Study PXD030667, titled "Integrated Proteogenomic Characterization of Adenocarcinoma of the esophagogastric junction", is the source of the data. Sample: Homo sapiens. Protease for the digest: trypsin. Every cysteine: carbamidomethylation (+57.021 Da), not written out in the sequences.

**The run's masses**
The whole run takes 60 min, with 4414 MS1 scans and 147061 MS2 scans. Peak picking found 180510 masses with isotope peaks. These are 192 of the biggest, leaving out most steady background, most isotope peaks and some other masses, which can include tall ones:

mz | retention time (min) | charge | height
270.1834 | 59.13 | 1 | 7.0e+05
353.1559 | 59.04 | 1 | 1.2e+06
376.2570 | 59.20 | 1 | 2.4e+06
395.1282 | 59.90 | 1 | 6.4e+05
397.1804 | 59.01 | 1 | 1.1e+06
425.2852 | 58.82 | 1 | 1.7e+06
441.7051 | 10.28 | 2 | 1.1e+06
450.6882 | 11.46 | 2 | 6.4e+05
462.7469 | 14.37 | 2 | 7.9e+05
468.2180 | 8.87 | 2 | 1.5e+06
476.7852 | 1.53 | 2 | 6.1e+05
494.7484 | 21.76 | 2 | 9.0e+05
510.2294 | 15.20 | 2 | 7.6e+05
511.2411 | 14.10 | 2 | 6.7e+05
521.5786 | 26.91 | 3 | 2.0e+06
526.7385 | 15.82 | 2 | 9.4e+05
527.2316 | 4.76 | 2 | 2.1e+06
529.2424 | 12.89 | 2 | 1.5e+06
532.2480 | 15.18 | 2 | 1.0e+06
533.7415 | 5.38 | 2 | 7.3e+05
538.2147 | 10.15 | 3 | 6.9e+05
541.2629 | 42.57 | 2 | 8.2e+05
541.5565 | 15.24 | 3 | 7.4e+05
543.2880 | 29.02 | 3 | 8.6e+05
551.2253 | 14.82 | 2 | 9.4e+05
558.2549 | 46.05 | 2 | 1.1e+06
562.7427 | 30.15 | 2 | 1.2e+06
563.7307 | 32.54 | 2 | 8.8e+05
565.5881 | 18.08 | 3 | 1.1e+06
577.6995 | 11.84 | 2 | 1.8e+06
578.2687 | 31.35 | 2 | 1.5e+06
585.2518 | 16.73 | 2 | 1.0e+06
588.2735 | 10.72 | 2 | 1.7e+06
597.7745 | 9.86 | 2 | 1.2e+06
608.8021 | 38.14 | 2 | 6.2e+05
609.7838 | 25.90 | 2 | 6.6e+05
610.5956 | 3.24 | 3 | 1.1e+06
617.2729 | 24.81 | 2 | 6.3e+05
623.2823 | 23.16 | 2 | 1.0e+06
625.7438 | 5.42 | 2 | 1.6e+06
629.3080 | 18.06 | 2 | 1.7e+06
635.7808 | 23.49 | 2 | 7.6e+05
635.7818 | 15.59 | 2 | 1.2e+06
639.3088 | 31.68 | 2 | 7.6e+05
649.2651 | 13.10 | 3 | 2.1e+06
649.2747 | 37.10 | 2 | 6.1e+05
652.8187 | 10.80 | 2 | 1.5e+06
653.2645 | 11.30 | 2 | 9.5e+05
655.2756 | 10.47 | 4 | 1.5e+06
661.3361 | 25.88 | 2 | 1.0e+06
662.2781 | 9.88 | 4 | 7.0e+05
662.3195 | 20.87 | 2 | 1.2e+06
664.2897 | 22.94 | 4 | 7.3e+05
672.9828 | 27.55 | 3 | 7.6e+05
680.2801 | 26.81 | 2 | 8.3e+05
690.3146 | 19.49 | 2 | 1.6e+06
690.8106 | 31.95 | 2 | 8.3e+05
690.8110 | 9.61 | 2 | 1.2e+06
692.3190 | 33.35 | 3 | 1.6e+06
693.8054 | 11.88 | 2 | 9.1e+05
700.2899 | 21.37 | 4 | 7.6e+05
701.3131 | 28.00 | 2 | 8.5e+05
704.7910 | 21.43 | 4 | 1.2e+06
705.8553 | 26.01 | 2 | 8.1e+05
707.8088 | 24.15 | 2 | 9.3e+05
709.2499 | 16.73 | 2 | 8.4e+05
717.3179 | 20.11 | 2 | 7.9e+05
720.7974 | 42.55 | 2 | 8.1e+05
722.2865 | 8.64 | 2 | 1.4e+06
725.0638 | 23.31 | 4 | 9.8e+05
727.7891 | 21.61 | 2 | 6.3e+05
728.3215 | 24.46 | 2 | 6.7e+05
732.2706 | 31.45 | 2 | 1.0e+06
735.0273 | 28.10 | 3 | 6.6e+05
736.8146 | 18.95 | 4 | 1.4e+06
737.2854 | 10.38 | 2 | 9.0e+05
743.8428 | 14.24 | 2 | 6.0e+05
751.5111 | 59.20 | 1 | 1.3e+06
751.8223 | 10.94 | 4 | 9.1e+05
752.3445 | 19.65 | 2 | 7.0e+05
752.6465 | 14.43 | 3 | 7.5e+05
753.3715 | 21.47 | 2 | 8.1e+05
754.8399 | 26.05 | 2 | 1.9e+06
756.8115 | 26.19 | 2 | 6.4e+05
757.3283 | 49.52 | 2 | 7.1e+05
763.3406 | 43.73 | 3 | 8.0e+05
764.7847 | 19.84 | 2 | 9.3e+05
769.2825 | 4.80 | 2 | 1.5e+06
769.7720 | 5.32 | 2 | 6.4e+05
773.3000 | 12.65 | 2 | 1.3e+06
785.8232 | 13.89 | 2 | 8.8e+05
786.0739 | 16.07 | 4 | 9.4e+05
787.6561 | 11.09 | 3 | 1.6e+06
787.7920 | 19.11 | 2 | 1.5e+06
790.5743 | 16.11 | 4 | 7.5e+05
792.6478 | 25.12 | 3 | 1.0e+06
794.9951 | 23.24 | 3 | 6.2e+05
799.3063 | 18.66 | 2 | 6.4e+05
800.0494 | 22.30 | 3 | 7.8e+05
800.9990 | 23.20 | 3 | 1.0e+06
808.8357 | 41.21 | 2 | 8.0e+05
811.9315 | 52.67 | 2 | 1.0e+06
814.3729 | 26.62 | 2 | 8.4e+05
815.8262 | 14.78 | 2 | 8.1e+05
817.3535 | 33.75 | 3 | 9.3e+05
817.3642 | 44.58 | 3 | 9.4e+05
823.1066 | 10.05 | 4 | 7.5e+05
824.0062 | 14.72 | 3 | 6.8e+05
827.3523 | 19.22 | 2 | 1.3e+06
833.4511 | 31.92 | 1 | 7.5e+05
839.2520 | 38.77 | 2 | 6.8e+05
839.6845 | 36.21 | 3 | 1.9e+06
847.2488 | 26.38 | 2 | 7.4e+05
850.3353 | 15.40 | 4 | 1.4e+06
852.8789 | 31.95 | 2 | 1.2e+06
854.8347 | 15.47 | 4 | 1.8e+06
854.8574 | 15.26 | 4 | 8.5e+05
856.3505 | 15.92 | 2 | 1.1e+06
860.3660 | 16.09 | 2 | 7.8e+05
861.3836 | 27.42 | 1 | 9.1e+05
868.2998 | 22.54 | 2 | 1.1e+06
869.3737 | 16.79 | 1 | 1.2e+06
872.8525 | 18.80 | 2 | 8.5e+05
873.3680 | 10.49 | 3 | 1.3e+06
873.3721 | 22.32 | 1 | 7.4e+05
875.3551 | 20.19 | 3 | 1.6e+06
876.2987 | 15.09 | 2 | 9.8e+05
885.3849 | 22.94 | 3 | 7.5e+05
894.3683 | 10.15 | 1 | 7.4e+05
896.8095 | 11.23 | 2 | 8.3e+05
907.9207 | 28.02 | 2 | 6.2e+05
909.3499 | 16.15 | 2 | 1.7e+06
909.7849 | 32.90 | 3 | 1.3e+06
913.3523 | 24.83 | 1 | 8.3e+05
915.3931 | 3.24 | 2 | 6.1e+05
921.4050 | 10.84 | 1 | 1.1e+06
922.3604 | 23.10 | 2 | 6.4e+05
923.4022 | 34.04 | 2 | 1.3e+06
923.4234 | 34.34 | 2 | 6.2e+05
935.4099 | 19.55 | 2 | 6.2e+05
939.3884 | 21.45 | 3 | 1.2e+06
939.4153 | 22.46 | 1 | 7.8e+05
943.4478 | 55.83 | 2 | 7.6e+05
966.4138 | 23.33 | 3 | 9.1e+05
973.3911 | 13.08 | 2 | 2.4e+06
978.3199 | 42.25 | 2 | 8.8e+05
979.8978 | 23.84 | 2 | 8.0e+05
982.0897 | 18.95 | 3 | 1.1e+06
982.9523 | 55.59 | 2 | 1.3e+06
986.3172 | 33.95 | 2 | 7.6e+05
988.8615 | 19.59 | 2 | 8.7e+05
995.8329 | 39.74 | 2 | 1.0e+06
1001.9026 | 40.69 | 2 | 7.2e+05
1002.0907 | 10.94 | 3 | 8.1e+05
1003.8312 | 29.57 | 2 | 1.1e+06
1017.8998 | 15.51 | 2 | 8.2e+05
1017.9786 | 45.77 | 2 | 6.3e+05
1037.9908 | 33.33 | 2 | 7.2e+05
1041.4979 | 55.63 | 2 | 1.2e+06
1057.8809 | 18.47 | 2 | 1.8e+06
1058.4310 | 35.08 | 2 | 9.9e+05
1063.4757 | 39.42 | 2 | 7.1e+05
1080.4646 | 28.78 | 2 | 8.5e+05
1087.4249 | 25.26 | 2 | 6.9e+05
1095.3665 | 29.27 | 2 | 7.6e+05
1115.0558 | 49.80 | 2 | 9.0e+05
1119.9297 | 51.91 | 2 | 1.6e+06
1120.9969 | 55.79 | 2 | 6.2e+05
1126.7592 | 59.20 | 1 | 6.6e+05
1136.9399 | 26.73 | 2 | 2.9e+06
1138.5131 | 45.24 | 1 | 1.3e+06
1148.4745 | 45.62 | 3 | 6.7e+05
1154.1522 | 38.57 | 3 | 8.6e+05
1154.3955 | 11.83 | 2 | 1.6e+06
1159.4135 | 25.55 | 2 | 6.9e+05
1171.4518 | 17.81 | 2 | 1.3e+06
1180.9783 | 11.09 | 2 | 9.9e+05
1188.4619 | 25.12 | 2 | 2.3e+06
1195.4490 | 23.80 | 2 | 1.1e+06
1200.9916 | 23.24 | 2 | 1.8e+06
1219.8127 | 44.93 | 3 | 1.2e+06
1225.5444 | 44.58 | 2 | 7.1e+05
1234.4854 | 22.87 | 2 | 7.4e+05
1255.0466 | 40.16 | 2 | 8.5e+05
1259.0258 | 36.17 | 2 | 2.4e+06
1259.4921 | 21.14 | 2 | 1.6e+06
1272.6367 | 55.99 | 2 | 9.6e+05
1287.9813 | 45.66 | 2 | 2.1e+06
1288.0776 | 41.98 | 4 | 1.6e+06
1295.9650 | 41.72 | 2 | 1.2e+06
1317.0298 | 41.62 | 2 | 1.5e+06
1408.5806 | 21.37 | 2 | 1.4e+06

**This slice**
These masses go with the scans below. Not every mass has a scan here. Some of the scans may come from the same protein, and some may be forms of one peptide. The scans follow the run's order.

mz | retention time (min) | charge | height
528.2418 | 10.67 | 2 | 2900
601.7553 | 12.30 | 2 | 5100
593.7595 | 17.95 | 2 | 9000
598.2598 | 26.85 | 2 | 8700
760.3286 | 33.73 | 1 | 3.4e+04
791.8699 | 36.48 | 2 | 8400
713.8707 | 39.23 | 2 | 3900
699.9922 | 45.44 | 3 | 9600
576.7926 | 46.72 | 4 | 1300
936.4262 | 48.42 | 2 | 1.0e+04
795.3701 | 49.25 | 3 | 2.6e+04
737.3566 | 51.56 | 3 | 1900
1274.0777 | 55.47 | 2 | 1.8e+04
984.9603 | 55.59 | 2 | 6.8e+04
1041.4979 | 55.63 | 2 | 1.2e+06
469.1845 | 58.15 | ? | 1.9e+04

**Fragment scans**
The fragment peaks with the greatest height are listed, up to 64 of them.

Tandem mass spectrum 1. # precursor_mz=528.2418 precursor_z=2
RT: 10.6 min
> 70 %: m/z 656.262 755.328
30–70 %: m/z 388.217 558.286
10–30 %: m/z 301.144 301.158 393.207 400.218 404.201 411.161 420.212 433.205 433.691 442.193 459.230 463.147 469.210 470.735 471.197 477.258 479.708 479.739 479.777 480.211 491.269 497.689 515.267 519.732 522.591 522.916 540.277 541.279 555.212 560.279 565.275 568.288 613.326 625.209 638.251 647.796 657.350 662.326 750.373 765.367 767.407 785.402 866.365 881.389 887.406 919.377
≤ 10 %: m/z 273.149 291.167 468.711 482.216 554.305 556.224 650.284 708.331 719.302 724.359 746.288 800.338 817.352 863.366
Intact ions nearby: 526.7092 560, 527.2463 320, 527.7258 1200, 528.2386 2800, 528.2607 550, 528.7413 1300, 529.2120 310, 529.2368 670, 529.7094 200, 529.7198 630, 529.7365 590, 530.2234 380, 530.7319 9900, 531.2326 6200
Candidates, best first:
1) TAQVTS(ph)PSGK 0.98
Fragment assignments:
mz,ion
755.328,y7
656.262,y6
558.286,y6-H3PO4
388.217,y4
866.365,y8-NH3
785.402,y8-H3PO4
433.691,y8-NH3(2+)
301.144,b3
393.207,y8-H3PO4(2+)
638.251,y6-H2O
469.210,y9-NH3(2+)
519.732,p-NH3(2+)
657.350,y7-H3PO4
400.218,b4
442.193,y8(2+)
555.212,y5
291.167,y3
468.711,y9-H2O(2+)

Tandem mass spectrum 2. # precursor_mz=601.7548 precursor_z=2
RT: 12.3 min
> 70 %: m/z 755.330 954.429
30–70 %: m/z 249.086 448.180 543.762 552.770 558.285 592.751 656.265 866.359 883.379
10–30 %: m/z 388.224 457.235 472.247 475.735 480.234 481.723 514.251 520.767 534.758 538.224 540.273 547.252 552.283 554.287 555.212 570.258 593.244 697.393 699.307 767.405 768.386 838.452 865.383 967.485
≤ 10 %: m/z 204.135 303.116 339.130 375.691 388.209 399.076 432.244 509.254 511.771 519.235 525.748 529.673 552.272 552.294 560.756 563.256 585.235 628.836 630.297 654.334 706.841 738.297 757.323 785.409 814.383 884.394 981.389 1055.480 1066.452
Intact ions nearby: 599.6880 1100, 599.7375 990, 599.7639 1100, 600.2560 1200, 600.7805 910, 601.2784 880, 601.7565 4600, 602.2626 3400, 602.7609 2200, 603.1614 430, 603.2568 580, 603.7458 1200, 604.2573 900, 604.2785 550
Against scan 1, the neutral mass is about 147.03 Da heavier. Recurring here: scan 1's y4, y5, y6 and y7. Moved by the same mass: scan 1's b3 to 448.180 (b4 here), b4 to 547.252 (b5 here).
Candidates, best first:
1) M(ox)TAQVTS(ph)PSGK 0.95
2) M(ox)TAQVTSPS(ph)GK 0.05
The peaks do not settle the modification site.
Fragment assignments, taking the likeliest candidate:
mz,ion
755.330,y7
954.429,y9
592.751,p-H2O(2+)
552.770,p-H3PO4(2+)
558.285,y6-H3PO4
866.359,y8-NH3
448.180,b4
883.379,y8
656.265,y6
249.086,b2
555.212,y5
388.224,y4
457.235,y5-H3PO4
593.244,p-NH3(2+)
547.252,b5
865.383,y8-H2O
738.297,y7-NH3
519.235,y10-H2O(2+)
204.135,y2
785.409,y8-H3PO4
1055.480,y10
630.297,b6-H2O
814.383,b8-H3PO4
981.389,b9-H2O

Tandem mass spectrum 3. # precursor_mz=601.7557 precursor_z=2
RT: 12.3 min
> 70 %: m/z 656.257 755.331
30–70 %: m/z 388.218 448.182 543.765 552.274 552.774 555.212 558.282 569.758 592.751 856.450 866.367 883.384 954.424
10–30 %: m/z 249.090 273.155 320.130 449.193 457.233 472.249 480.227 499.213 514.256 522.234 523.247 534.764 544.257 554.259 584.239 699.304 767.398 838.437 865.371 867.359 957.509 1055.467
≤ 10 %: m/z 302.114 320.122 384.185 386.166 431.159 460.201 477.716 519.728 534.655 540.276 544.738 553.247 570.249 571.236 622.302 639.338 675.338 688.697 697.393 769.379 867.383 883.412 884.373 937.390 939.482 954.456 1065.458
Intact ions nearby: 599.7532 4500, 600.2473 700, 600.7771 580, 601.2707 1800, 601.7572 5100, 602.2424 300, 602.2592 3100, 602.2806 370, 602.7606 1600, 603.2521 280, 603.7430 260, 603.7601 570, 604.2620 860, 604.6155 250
Same precursor as scan 2 and at about the same time. Recurring here: that scan's b4, y4, y5, y6, y7, y8, y9 and y10.
Candidates, best first:
1) M(ox)TAQVTS(ph)PSGK 0.95
Fragment assignments:
mz,ion
755.331,y7
656.257,y6
954.424,y9
866.367,y8-NH3
552.774,p-H3PO4(2+)
558.282,y6-H3PO4
388.218,y4
448.182,b4
592.751,p-H2O(2+)
555.212,y5
883.384,y8
856.450,y9-H3PO4
569.758,p-CH4SO(2+)
865.371,y8-H2O
1055.467,y10
457.233,y5-H3PO4
249.090,b2
320.130,b3
273.155,y3-H2O
957.509,y10-H3PO4
302.114,b3-H2O
937.390,y9-NH3
320.122,y6-NH3(2+)
384.185,b4-CH4SO
431.159,b4-NH3
519.728,y10-NH3(2+)
477.716,y9(2+)

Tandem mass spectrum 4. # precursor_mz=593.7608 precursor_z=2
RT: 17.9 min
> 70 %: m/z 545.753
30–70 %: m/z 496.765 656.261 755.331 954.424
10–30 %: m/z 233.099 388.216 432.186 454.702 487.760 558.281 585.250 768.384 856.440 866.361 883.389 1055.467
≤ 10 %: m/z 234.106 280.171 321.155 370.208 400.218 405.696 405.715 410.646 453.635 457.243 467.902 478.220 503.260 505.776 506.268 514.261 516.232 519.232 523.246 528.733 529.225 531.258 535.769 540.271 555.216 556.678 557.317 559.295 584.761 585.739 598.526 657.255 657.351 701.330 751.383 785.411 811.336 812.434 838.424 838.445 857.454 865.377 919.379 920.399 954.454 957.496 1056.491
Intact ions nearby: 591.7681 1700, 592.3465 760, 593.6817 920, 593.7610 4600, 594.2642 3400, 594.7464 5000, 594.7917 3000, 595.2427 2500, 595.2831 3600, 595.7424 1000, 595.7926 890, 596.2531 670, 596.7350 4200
Compared with scan 2, this peptide measures about 15.99 Da lighter. The peaks in common include scan 2's y4, y5, y6, y7, y8, y9 and y10. Shifted by that mass: scan 2's b4 to 432.186, b5 to 531.258.
Candidates, best first:
1) MTAQVTS(ph)PSGK 0.98
Fragment assignments:
mz,ion
954.424,y9
755.331,y7
656.261,y6
883.389,y8
866.361,y8-NH3
558.281,y6-H3PO4
388.216,y4
1055.467,y10
585.250,p-NH3(2+)
432.186,b4
503.260,a5
400.218,TAQV internal
531.258,b5
865.377,y8-H2O
957.496,y10-H3PO4
701.330,b7-H3PO4
370.208,y4-H2O
657.351,y7-H3PO4
555.216,y5
519.232,y10-H2O(2+)
457.243,y5-H3PO4
785.411,y8-H3PO4

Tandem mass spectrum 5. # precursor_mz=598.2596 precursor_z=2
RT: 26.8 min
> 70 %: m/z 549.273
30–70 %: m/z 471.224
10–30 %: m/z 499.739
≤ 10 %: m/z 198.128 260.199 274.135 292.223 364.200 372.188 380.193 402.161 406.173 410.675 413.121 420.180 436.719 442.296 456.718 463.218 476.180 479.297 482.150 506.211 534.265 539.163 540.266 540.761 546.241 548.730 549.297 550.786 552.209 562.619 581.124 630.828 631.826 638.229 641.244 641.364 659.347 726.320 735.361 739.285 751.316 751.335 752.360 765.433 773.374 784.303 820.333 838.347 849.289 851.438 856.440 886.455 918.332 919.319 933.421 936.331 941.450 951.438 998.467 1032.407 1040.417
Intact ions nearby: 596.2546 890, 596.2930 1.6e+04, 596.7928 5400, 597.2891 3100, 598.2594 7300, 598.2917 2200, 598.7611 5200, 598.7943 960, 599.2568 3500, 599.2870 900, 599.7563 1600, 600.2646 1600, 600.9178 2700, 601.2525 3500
Candidates, best first:
1) VGS(ph)HCDLSLK 0.99
Fragment assignments:
mz,ion
549.273,p-H3PO4(2+)
471.224,y8-H3PO4(2+)
499.739,y9-H3PO4(2+)
838.347,b8-H3PO4
735.361,y6
849.289,b7
260.199,y2
751.316,b7-H3PO4
548.730,y9(2+)
436.719,y7(2+)
638.229,b6-H3PO4
476.180,CDLS internal
951.438,b9-H3PO4
936.331,b8
998.467,y9-H3PO4
918.332,b8-H2O
941.450,y8-H3PO4
442.296,y4-H2O

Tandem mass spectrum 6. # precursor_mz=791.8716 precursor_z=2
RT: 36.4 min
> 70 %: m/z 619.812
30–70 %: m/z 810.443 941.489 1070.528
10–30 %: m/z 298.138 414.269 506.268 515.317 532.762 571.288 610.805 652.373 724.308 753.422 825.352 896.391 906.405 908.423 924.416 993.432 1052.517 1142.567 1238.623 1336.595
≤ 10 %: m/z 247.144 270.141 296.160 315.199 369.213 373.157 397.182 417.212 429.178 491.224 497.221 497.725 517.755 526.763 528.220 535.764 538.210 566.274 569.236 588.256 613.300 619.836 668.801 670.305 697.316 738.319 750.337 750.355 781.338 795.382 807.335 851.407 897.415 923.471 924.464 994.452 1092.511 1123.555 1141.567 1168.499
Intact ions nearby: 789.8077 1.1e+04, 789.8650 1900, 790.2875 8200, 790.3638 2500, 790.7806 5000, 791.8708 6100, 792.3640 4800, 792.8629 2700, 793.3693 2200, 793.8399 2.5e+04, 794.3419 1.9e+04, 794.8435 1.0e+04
Candidates, best first:
1) FVPAEMGTHTVS(ph)VK 0.95
2) FVPAEMGTHT(ph)VSVK 0.05
The peaks do not settle the modification site.
Fragment assignments, taking the likeliest candidate:
mz,ion
619.812,y12-H3PO4(2+)
810.443,y8-H3PO4
941.489,y9-H3PO4
1070.528,y10-H3PO4
1238.623,y12-H3PO4
515.317,y5-H3PO4
298.138,PAE internal
652.373,y6-H3PO4
908.423,y8
414.269,y4-H3PO4
753.422,y7-H3PO4
571.288,y11-H3PO4(2+)
1336.595,y12
668.801,y12(2+)
315.199,y3-H3PO4
1141.567,y11-H3PO4
535.764,y10-H3PO4(2+)
397.182,GTHT internal
429.178,PAEM internal
750.355,y6
1168.499,y10
613.300,y5
247.144,b2
851.407,y7

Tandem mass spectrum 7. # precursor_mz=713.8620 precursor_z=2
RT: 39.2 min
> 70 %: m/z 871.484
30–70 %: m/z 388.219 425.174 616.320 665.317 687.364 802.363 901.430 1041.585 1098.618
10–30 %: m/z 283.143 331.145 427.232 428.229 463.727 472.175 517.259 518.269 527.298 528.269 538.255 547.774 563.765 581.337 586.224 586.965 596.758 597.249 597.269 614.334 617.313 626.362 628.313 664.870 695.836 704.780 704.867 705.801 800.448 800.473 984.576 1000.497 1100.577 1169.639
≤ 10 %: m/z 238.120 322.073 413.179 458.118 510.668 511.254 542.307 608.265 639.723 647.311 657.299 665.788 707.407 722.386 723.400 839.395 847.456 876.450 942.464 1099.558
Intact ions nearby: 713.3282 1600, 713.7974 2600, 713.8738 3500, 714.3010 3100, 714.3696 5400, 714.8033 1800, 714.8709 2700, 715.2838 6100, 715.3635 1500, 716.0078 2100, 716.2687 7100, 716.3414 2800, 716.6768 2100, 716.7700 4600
Candidates, best first:
1) EAGAGGLAIAVEGPSK 0.90
Fragment assignments:
mz,ion
871.484,y9
687.364,y7
1098.618,y12
425.174,b6-H2O
616.320,y6
388.219,y4
1041.585,y11
538.255,b7-H2O
984.576,y10
800.448,y8
517.259,y5
1169.639,y13
704.867,p-H2O(2+)
722.386,b9-H2O

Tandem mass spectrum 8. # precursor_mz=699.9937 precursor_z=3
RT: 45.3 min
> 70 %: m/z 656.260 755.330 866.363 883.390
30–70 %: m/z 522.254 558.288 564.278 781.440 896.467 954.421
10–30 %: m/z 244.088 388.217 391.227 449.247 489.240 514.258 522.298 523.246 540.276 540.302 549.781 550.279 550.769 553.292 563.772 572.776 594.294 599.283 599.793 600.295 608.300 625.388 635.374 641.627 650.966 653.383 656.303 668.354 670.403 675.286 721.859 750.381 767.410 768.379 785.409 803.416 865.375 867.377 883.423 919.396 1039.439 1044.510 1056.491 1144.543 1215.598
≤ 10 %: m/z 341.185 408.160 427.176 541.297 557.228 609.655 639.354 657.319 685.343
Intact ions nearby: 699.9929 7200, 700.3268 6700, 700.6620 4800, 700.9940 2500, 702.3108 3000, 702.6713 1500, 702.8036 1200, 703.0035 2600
Against scan 3, the neutral mass is about 895.46 Da heavier. Shared peaks include scan 3's y4, y6, y7, y8 and y9. Shifted by that mass: scan 3's b2 to 1144.543 (b10 here), b3 to 1215.598 (b11 here).
Candidates, best first:
1) IPEISIQDM(ox)TAQVTS(ph)PSGK 0.95
Fragment assignments:
mz,ion
656.260,y6
755.330,y7
883.390,y8
866.363,y8-NH3
896.467,b8
781.440,b7
558.288,y6-H3PO4
954.421,y9
388.217,y4
653.383,b6
785.409,y8-H3PO4
865.375,y8-H2O
635.374,b6-H2O
1215.598,b11
625.388,a6
540.302,b5
668.354,PEISIQ internal
1144.543,b10

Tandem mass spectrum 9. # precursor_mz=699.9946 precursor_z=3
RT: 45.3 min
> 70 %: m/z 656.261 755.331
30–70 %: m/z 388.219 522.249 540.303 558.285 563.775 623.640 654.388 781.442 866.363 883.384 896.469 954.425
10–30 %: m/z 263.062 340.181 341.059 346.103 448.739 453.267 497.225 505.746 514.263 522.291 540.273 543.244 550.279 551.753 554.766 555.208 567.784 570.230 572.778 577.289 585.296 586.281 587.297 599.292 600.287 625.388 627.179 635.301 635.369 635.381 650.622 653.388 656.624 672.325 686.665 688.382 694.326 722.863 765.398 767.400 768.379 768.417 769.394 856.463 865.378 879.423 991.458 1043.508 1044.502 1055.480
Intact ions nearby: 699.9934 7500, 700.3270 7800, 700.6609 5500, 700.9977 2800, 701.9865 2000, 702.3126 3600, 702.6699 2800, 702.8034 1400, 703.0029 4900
Same precursor as scan 8 and at about the same time. The peaks in common include scan 8's b6, b7, b8, y4, y6, y7, y8 and y9.
Candidates, best first:
1) IPEISIQDM(ox)TAQVTS(ph)PSGK 0.95
Fragment assignments:
mz,ion
755.331,y7
656.261,y6
866.363,y8-NH3
883.384,y8
388.219,y4
781.442,b7
954.425,y9
896.469,b8
540.303,b5
558.285,y6-H3PO4
340.181,b3
1055.480,y10
453.267,b4
522.291,b5-H2O
865.378,y8-H2O
653.388,b6
1043.508,b9
635.381,b6-H2O
694.326,p-NH3(3+)
555.208,y5
856.463,y9-H3PO4
625.388,a6

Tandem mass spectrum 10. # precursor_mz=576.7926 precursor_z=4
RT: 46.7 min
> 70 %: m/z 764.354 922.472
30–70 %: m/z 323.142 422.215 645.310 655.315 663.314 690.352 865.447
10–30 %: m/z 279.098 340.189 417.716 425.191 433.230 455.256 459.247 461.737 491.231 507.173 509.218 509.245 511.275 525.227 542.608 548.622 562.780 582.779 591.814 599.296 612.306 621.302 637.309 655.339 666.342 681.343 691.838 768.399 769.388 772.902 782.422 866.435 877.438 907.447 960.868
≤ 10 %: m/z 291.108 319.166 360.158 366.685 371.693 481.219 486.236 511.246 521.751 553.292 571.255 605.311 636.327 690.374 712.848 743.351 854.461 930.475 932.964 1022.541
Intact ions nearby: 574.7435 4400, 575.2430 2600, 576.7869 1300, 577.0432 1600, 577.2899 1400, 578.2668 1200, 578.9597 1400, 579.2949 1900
Candidates, best first:
1) GQHVPGSPFQFTVGPLGEGGAHK 0.90
Fragment assignments:
mz,ion
922.472,y10
865.447,y9
663.314,b7
655.315,y7
645.310,b7-H2O
690.352,y14-H2O(2+)
422.215,b4
323.142,b3
907.447,b9
461.737,y10(2+)
433.230,y9(2+)
509.245,b10-H2O(2+)
621.302,PFQFT internal
637.309,y7-H2O
582.779,b11-H2O(2+)
772.902,y15(2+)
691.838,b13(2+)
511.275,y11(2+)
768.399,y8
553.292,y12-NH3(2+)
371.693,b8-H2O(2+)
932.964,y19-H2O(2+)
486.236,PGSPF internal
743.351,b8-NH3

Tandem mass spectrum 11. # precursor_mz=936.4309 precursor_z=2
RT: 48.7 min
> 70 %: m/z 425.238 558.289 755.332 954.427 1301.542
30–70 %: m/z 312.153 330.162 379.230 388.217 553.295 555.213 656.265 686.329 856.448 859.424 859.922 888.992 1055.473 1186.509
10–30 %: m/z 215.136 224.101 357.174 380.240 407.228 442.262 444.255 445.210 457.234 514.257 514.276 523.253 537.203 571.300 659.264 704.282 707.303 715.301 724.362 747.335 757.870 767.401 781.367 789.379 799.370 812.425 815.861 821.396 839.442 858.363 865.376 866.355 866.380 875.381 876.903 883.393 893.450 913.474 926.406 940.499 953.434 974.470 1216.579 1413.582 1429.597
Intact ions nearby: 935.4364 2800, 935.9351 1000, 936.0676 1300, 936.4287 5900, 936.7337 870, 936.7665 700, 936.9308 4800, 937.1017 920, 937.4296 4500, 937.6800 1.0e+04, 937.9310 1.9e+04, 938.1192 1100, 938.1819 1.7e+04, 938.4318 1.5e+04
Relative to scan 4, this peptide measures about 685.34 Da heavier. Shared peaks include scan 4's y4, y5, y6, y7, y8, y9 and y10. Moved by the same mass: that scan's b5 to 1216.579 (b11 here).
Candidates, best first:
1) EISIQDMTAQVTS(ph)PSGK 0.98
Fragment assignments:
mz,ion
755.332,y7
1301.542,y12
954.427,y9
558.289,y6-H3PO4
425.238,b4-H2O
330.162,b3
656.265,y6
312.153,b3-H2O
388.217,y4
856.448,y9-H3PO4
686.329,b6
1055.473,y10
1186.509,y11
555.213,y5
553.295,b5-H2O
571.300,b5
883.393,y8
715.301,y13(2+)
799.370,b7-H2O
1429.597,y13
357.174,IQD internal
866.355,y8-NH3
866.380,y8-H2O isotope
1216.579,b11
865.376,y8-H2O
215.136,a2
457.234,y5-H3PO4
442.262,ISIQ internal
537.203,y5-H2O

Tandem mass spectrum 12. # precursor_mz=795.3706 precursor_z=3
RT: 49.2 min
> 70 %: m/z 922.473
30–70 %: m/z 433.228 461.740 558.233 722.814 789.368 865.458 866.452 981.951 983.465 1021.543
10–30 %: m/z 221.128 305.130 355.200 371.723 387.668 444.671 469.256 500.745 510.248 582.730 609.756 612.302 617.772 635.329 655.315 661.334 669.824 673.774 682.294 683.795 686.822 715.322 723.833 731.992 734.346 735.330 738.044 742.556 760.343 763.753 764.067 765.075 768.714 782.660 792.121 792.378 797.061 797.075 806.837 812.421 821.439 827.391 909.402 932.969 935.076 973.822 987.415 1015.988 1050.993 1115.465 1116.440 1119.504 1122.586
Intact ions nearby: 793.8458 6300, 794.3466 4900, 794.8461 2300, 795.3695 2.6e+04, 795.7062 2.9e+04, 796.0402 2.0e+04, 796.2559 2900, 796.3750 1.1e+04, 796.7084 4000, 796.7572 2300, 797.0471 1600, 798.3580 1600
Against scan 10, the neutral mass is about 79.95 Da heavier. The peaks in common include scan 10's y7, y9, y9(2+), y10 and y10(2+). Moved by the same mass: that scan's b9 to 987.415.
Candidates, best first:
1) GQHVPGS(ph)PFQFTVGPLGEGGAHK 0.99
Fragment assignments:
mz,ion
922.473,y10
1021.543,y11
789.368,p-H2O(3+)
865.458,y9
558.233,b10(2+)
461.740,y10(2+)
722.814,b13-H2O(2+)
981.951,y19(2+)
433.228,y9(2+)
655.315,y7
682.294,b12(2+)
1122.586,y12
1115.465,b10
635.329,y13(2+)
469.256,y5
987.415,b9
305.130,b3-H2O
355.200,TVGP internal
932.969,y19-H3PO4(2+)
1050.993,b21(2+)
760.343,b14(2+)
812.421,y16-H2O(2+)
673.774,b12-NH3(2+)
1119.504,b22(2+)

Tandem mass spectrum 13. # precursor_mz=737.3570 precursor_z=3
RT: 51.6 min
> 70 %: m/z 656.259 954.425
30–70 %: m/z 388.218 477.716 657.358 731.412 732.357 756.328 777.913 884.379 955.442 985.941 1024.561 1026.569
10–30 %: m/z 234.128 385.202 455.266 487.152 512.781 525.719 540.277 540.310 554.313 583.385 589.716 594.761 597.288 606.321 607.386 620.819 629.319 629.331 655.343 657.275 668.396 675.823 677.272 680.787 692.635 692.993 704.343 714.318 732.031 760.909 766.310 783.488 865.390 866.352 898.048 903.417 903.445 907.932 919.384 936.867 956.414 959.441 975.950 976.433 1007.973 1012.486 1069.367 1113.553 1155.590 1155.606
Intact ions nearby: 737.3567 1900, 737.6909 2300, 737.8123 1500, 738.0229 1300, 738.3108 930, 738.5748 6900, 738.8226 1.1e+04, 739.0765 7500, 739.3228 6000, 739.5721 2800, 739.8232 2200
Against scan 11, this peptide measures about 338.20 Da heavier. Recurring here: that scan's y4, y6 and y9.
Candidates, best first:
1) KIPEISIQDMTAQVTS(ph)PSGK 0.65
2) KIPEISIQDMTAQVT(ph)SPSGK 0.15
The peaks do not settle the modification site.
Fragment assignments, taking the likeliest candidate:
mz,ion
656.259,y6
954.425,y9
1024.561,b9
777.913,b14(2+)
657.358,y7-H3PO4
477.716,y9(2+)
388.218,y4
865.390,y8-H2O
866.352,y8-NH3
512.781,b9(2+)
655.343,b12-H2O(2+)
903.417,b16-NH3(2+)
455.266,b8(2+)
976.433,y18-NH3(2+)
668.396,b6
975.950,y18-H2O(2+)
1155.606,b10

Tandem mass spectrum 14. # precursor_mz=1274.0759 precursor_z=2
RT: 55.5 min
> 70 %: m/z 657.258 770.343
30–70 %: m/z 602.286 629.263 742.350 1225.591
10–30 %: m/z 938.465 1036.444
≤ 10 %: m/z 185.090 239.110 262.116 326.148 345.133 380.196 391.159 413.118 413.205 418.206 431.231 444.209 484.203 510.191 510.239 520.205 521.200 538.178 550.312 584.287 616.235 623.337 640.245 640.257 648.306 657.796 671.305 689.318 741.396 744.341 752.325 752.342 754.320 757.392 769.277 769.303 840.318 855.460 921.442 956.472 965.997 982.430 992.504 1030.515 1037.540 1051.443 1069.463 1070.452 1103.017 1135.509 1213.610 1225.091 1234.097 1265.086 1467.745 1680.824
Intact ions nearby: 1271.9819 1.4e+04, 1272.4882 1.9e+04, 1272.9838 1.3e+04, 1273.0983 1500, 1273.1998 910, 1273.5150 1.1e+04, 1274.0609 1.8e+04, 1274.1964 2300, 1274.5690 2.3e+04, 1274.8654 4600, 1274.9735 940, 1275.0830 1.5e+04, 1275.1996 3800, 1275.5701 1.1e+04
Candidates, best first:
1) FNEEHIPDSPFVVPVAS(ph)PSGDAR 0.99
Fragment assignments:
mz,ion
657.258,b5
770.343,b6
742.350,y8-H3PO4
602.286,y6
629.263,a5
938.465,y10-H3PO4
1036.444,y10
520.205,b4
1225.091,p-H3PO4(2+)
1037.540,y11-H3PO4
671.305,y7-H3PO4
752.342,b6-H2O
391.159,b3
982.430,b8
1135.509,y11
769.277,y7
510.191,NEEH internal
840.318,y8
584.287,y6-H2O
640.245,b5-NH3
262.116,b2
1069.463,b9
1051.443,b9-H2O
418.206,y4
185.090,SP internal
1265.086,p-H2O(2+)
1467.745,y15-H3PO4

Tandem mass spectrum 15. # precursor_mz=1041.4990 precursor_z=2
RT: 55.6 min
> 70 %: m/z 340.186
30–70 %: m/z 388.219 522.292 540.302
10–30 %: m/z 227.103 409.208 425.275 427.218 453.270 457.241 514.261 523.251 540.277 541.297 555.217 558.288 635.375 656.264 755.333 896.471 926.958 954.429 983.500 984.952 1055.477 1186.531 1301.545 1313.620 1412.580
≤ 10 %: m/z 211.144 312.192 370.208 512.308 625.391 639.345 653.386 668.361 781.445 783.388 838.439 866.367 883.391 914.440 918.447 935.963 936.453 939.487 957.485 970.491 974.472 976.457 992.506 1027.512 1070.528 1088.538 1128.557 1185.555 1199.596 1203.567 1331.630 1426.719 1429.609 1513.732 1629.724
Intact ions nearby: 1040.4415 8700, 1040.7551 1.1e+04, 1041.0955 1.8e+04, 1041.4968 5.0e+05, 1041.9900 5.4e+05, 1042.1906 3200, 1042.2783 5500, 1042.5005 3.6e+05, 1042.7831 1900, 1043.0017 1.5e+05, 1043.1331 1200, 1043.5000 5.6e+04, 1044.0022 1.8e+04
Relative to scan 8, the neutral mass is about 15.98 Da lighter. Shared peaks include scan 8's b6, b7, b8, y4, y6, y7, y8 and y9. Shifted by that mass: that scan's b10 to 1128.557, b11 to 1199.596.
Candidates, best first:
1) IPEISIQDMTAQVTS(ph)PSGK 0.98
Fragment assignments:
mz,ion
340.186,b3
388.219,y4
540.302,b5
522.292,b5-H2O
227.103,PE internal
453.270,b4
427.218,PEIS internal
425.275,a4
656.264,y6
558.288,y6-H3PO4
984.952,y18(2+)
457.241,y5-H3PO4
635.375,b6-H2O
555.217,y5
954.429,y9
755.333,y7
896.471,b8
1301.545,y12
1055.477,y10
1412.580,y13-NH3
781.445,b7
653.386,b6
668.361,PEISIQ internal
512.308,a5
625.391,a6
1629.724,y15
211.144,b2
312.192,a3
866.367,y8-NH3
992.506,p-H3PO4(2+)
1429.609,y13
370.208,y4-H2O
1426.719,b13
883.391,y8
1027.512,b9
1203.567,y12-H3PO4
1199.596,b11
1088.538,y11-H3PO4
1128.557,b10
1331.630,y13-H3PO4
935.963,y18-H3PO4(2+)

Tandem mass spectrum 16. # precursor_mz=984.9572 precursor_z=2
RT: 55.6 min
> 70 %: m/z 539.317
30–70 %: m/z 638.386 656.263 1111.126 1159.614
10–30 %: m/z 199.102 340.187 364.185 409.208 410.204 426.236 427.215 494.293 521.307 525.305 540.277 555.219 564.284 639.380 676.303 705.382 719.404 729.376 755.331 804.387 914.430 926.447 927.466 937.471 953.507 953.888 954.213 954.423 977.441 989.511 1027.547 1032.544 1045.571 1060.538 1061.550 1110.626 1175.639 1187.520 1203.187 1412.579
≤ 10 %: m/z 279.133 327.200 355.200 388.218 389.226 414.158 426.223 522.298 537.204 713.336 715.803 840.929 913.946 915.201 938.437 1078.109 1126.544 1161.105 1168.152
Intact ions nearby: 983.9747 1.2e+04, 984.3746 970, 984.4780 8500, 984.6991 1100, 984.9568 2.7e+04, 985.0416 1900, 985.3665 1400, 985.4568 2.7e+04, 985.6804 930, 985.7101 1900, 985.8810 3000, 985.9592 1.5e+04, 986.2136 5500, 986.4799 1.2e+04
Against scan 11, this peptide measures about 97.05 Da heavier. Shared peaks include scan 11's y4, y5, y6, y7 and y9. Moved by the same mass: scan 11's b3 to 427.215 (b4 here).
Candidates, best first:
1) PEISIQDMTAQVTS(ph)PSGK 0.75
2) PEISIQDMTAQVTSPS(ph)GK 0.10
The peaks do not settle the modification site.
Fragment assignments, taking the likeliest candidate:
mz,ion
656.263,y6
409.208,b4-H2O
340.187,b3
555.219,y5
427.215,b4
1412.579,y13-NH3
755.331,y7
954.423,y9
914.430,b8
522.298,b5-H2O
388.218,y4
537.204,y5-H2O

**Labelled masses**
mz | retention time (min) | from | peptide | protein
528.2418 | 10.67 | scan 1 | TAQVTS(ph)PSGK | FLNA (or a close relative)
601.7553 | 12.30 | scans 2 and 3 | M(ox)TAQVTS(ph)PSGK | FLNA (or a close relative)
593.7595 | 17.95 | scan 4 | MTAQVTS(ph)PSGK | FLNA (or a close relative)
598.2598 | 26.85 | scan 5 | VGS(ph)HCDLSLK | FLNA
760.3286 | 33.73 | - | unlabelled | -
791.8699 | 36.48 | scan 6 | FVPAEMGTHTVS(ph)VK (site uncertain) | FLNA
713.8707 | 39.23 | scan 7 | EAGAGGLAIAVEGPSK | FLNA
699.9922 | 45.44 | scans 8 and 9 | IPEISIQDM(ox)TAQVTS(ph)PSGK | FLNA
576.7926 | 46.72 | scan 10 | GQHVPGSPFQFTVGPLGEGGAHK | FLNA (or a close relative)
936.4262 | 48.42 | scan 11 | EISIQDMTAQVTS(ph)PSGK | FLNA
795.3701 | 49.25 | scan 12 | GQHVPGS(ph)PFQFTVGPLGEGGAHK | FLNA (or a close relative)
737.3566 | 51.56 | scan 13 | KIPEISIQDMTAQVTS(ph)PSGK (uncertain) | FLNA, if the peptide is right
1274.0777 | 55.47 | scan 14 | FNEEHIPDSPFVVPVAS(ph)PSGDAR | FLNA
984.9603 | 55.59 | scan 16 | PEISIQDMTAQVTS(ph)PSGK (site uncertain) | FLNA
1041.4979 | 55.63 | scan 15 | IPEISIQDMTAQVTS(ph)PSGK | FLNA
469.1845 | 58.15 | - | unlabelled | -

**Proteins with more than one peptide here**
- Scans 1, 2, 3, 4, 5, 6, 7, 8, 9, 10, 11, 12, 14, 15 and 16: 10 peptides of Filamin-A (FLNA, P21333). These scans cover residues 2156-2184, 2202-2215, 2218-2240, 2265-2280 and 2311-2333 of its 2647 residues. 3 of the peptides could also come from a close relative. Scan 13 may belong here too.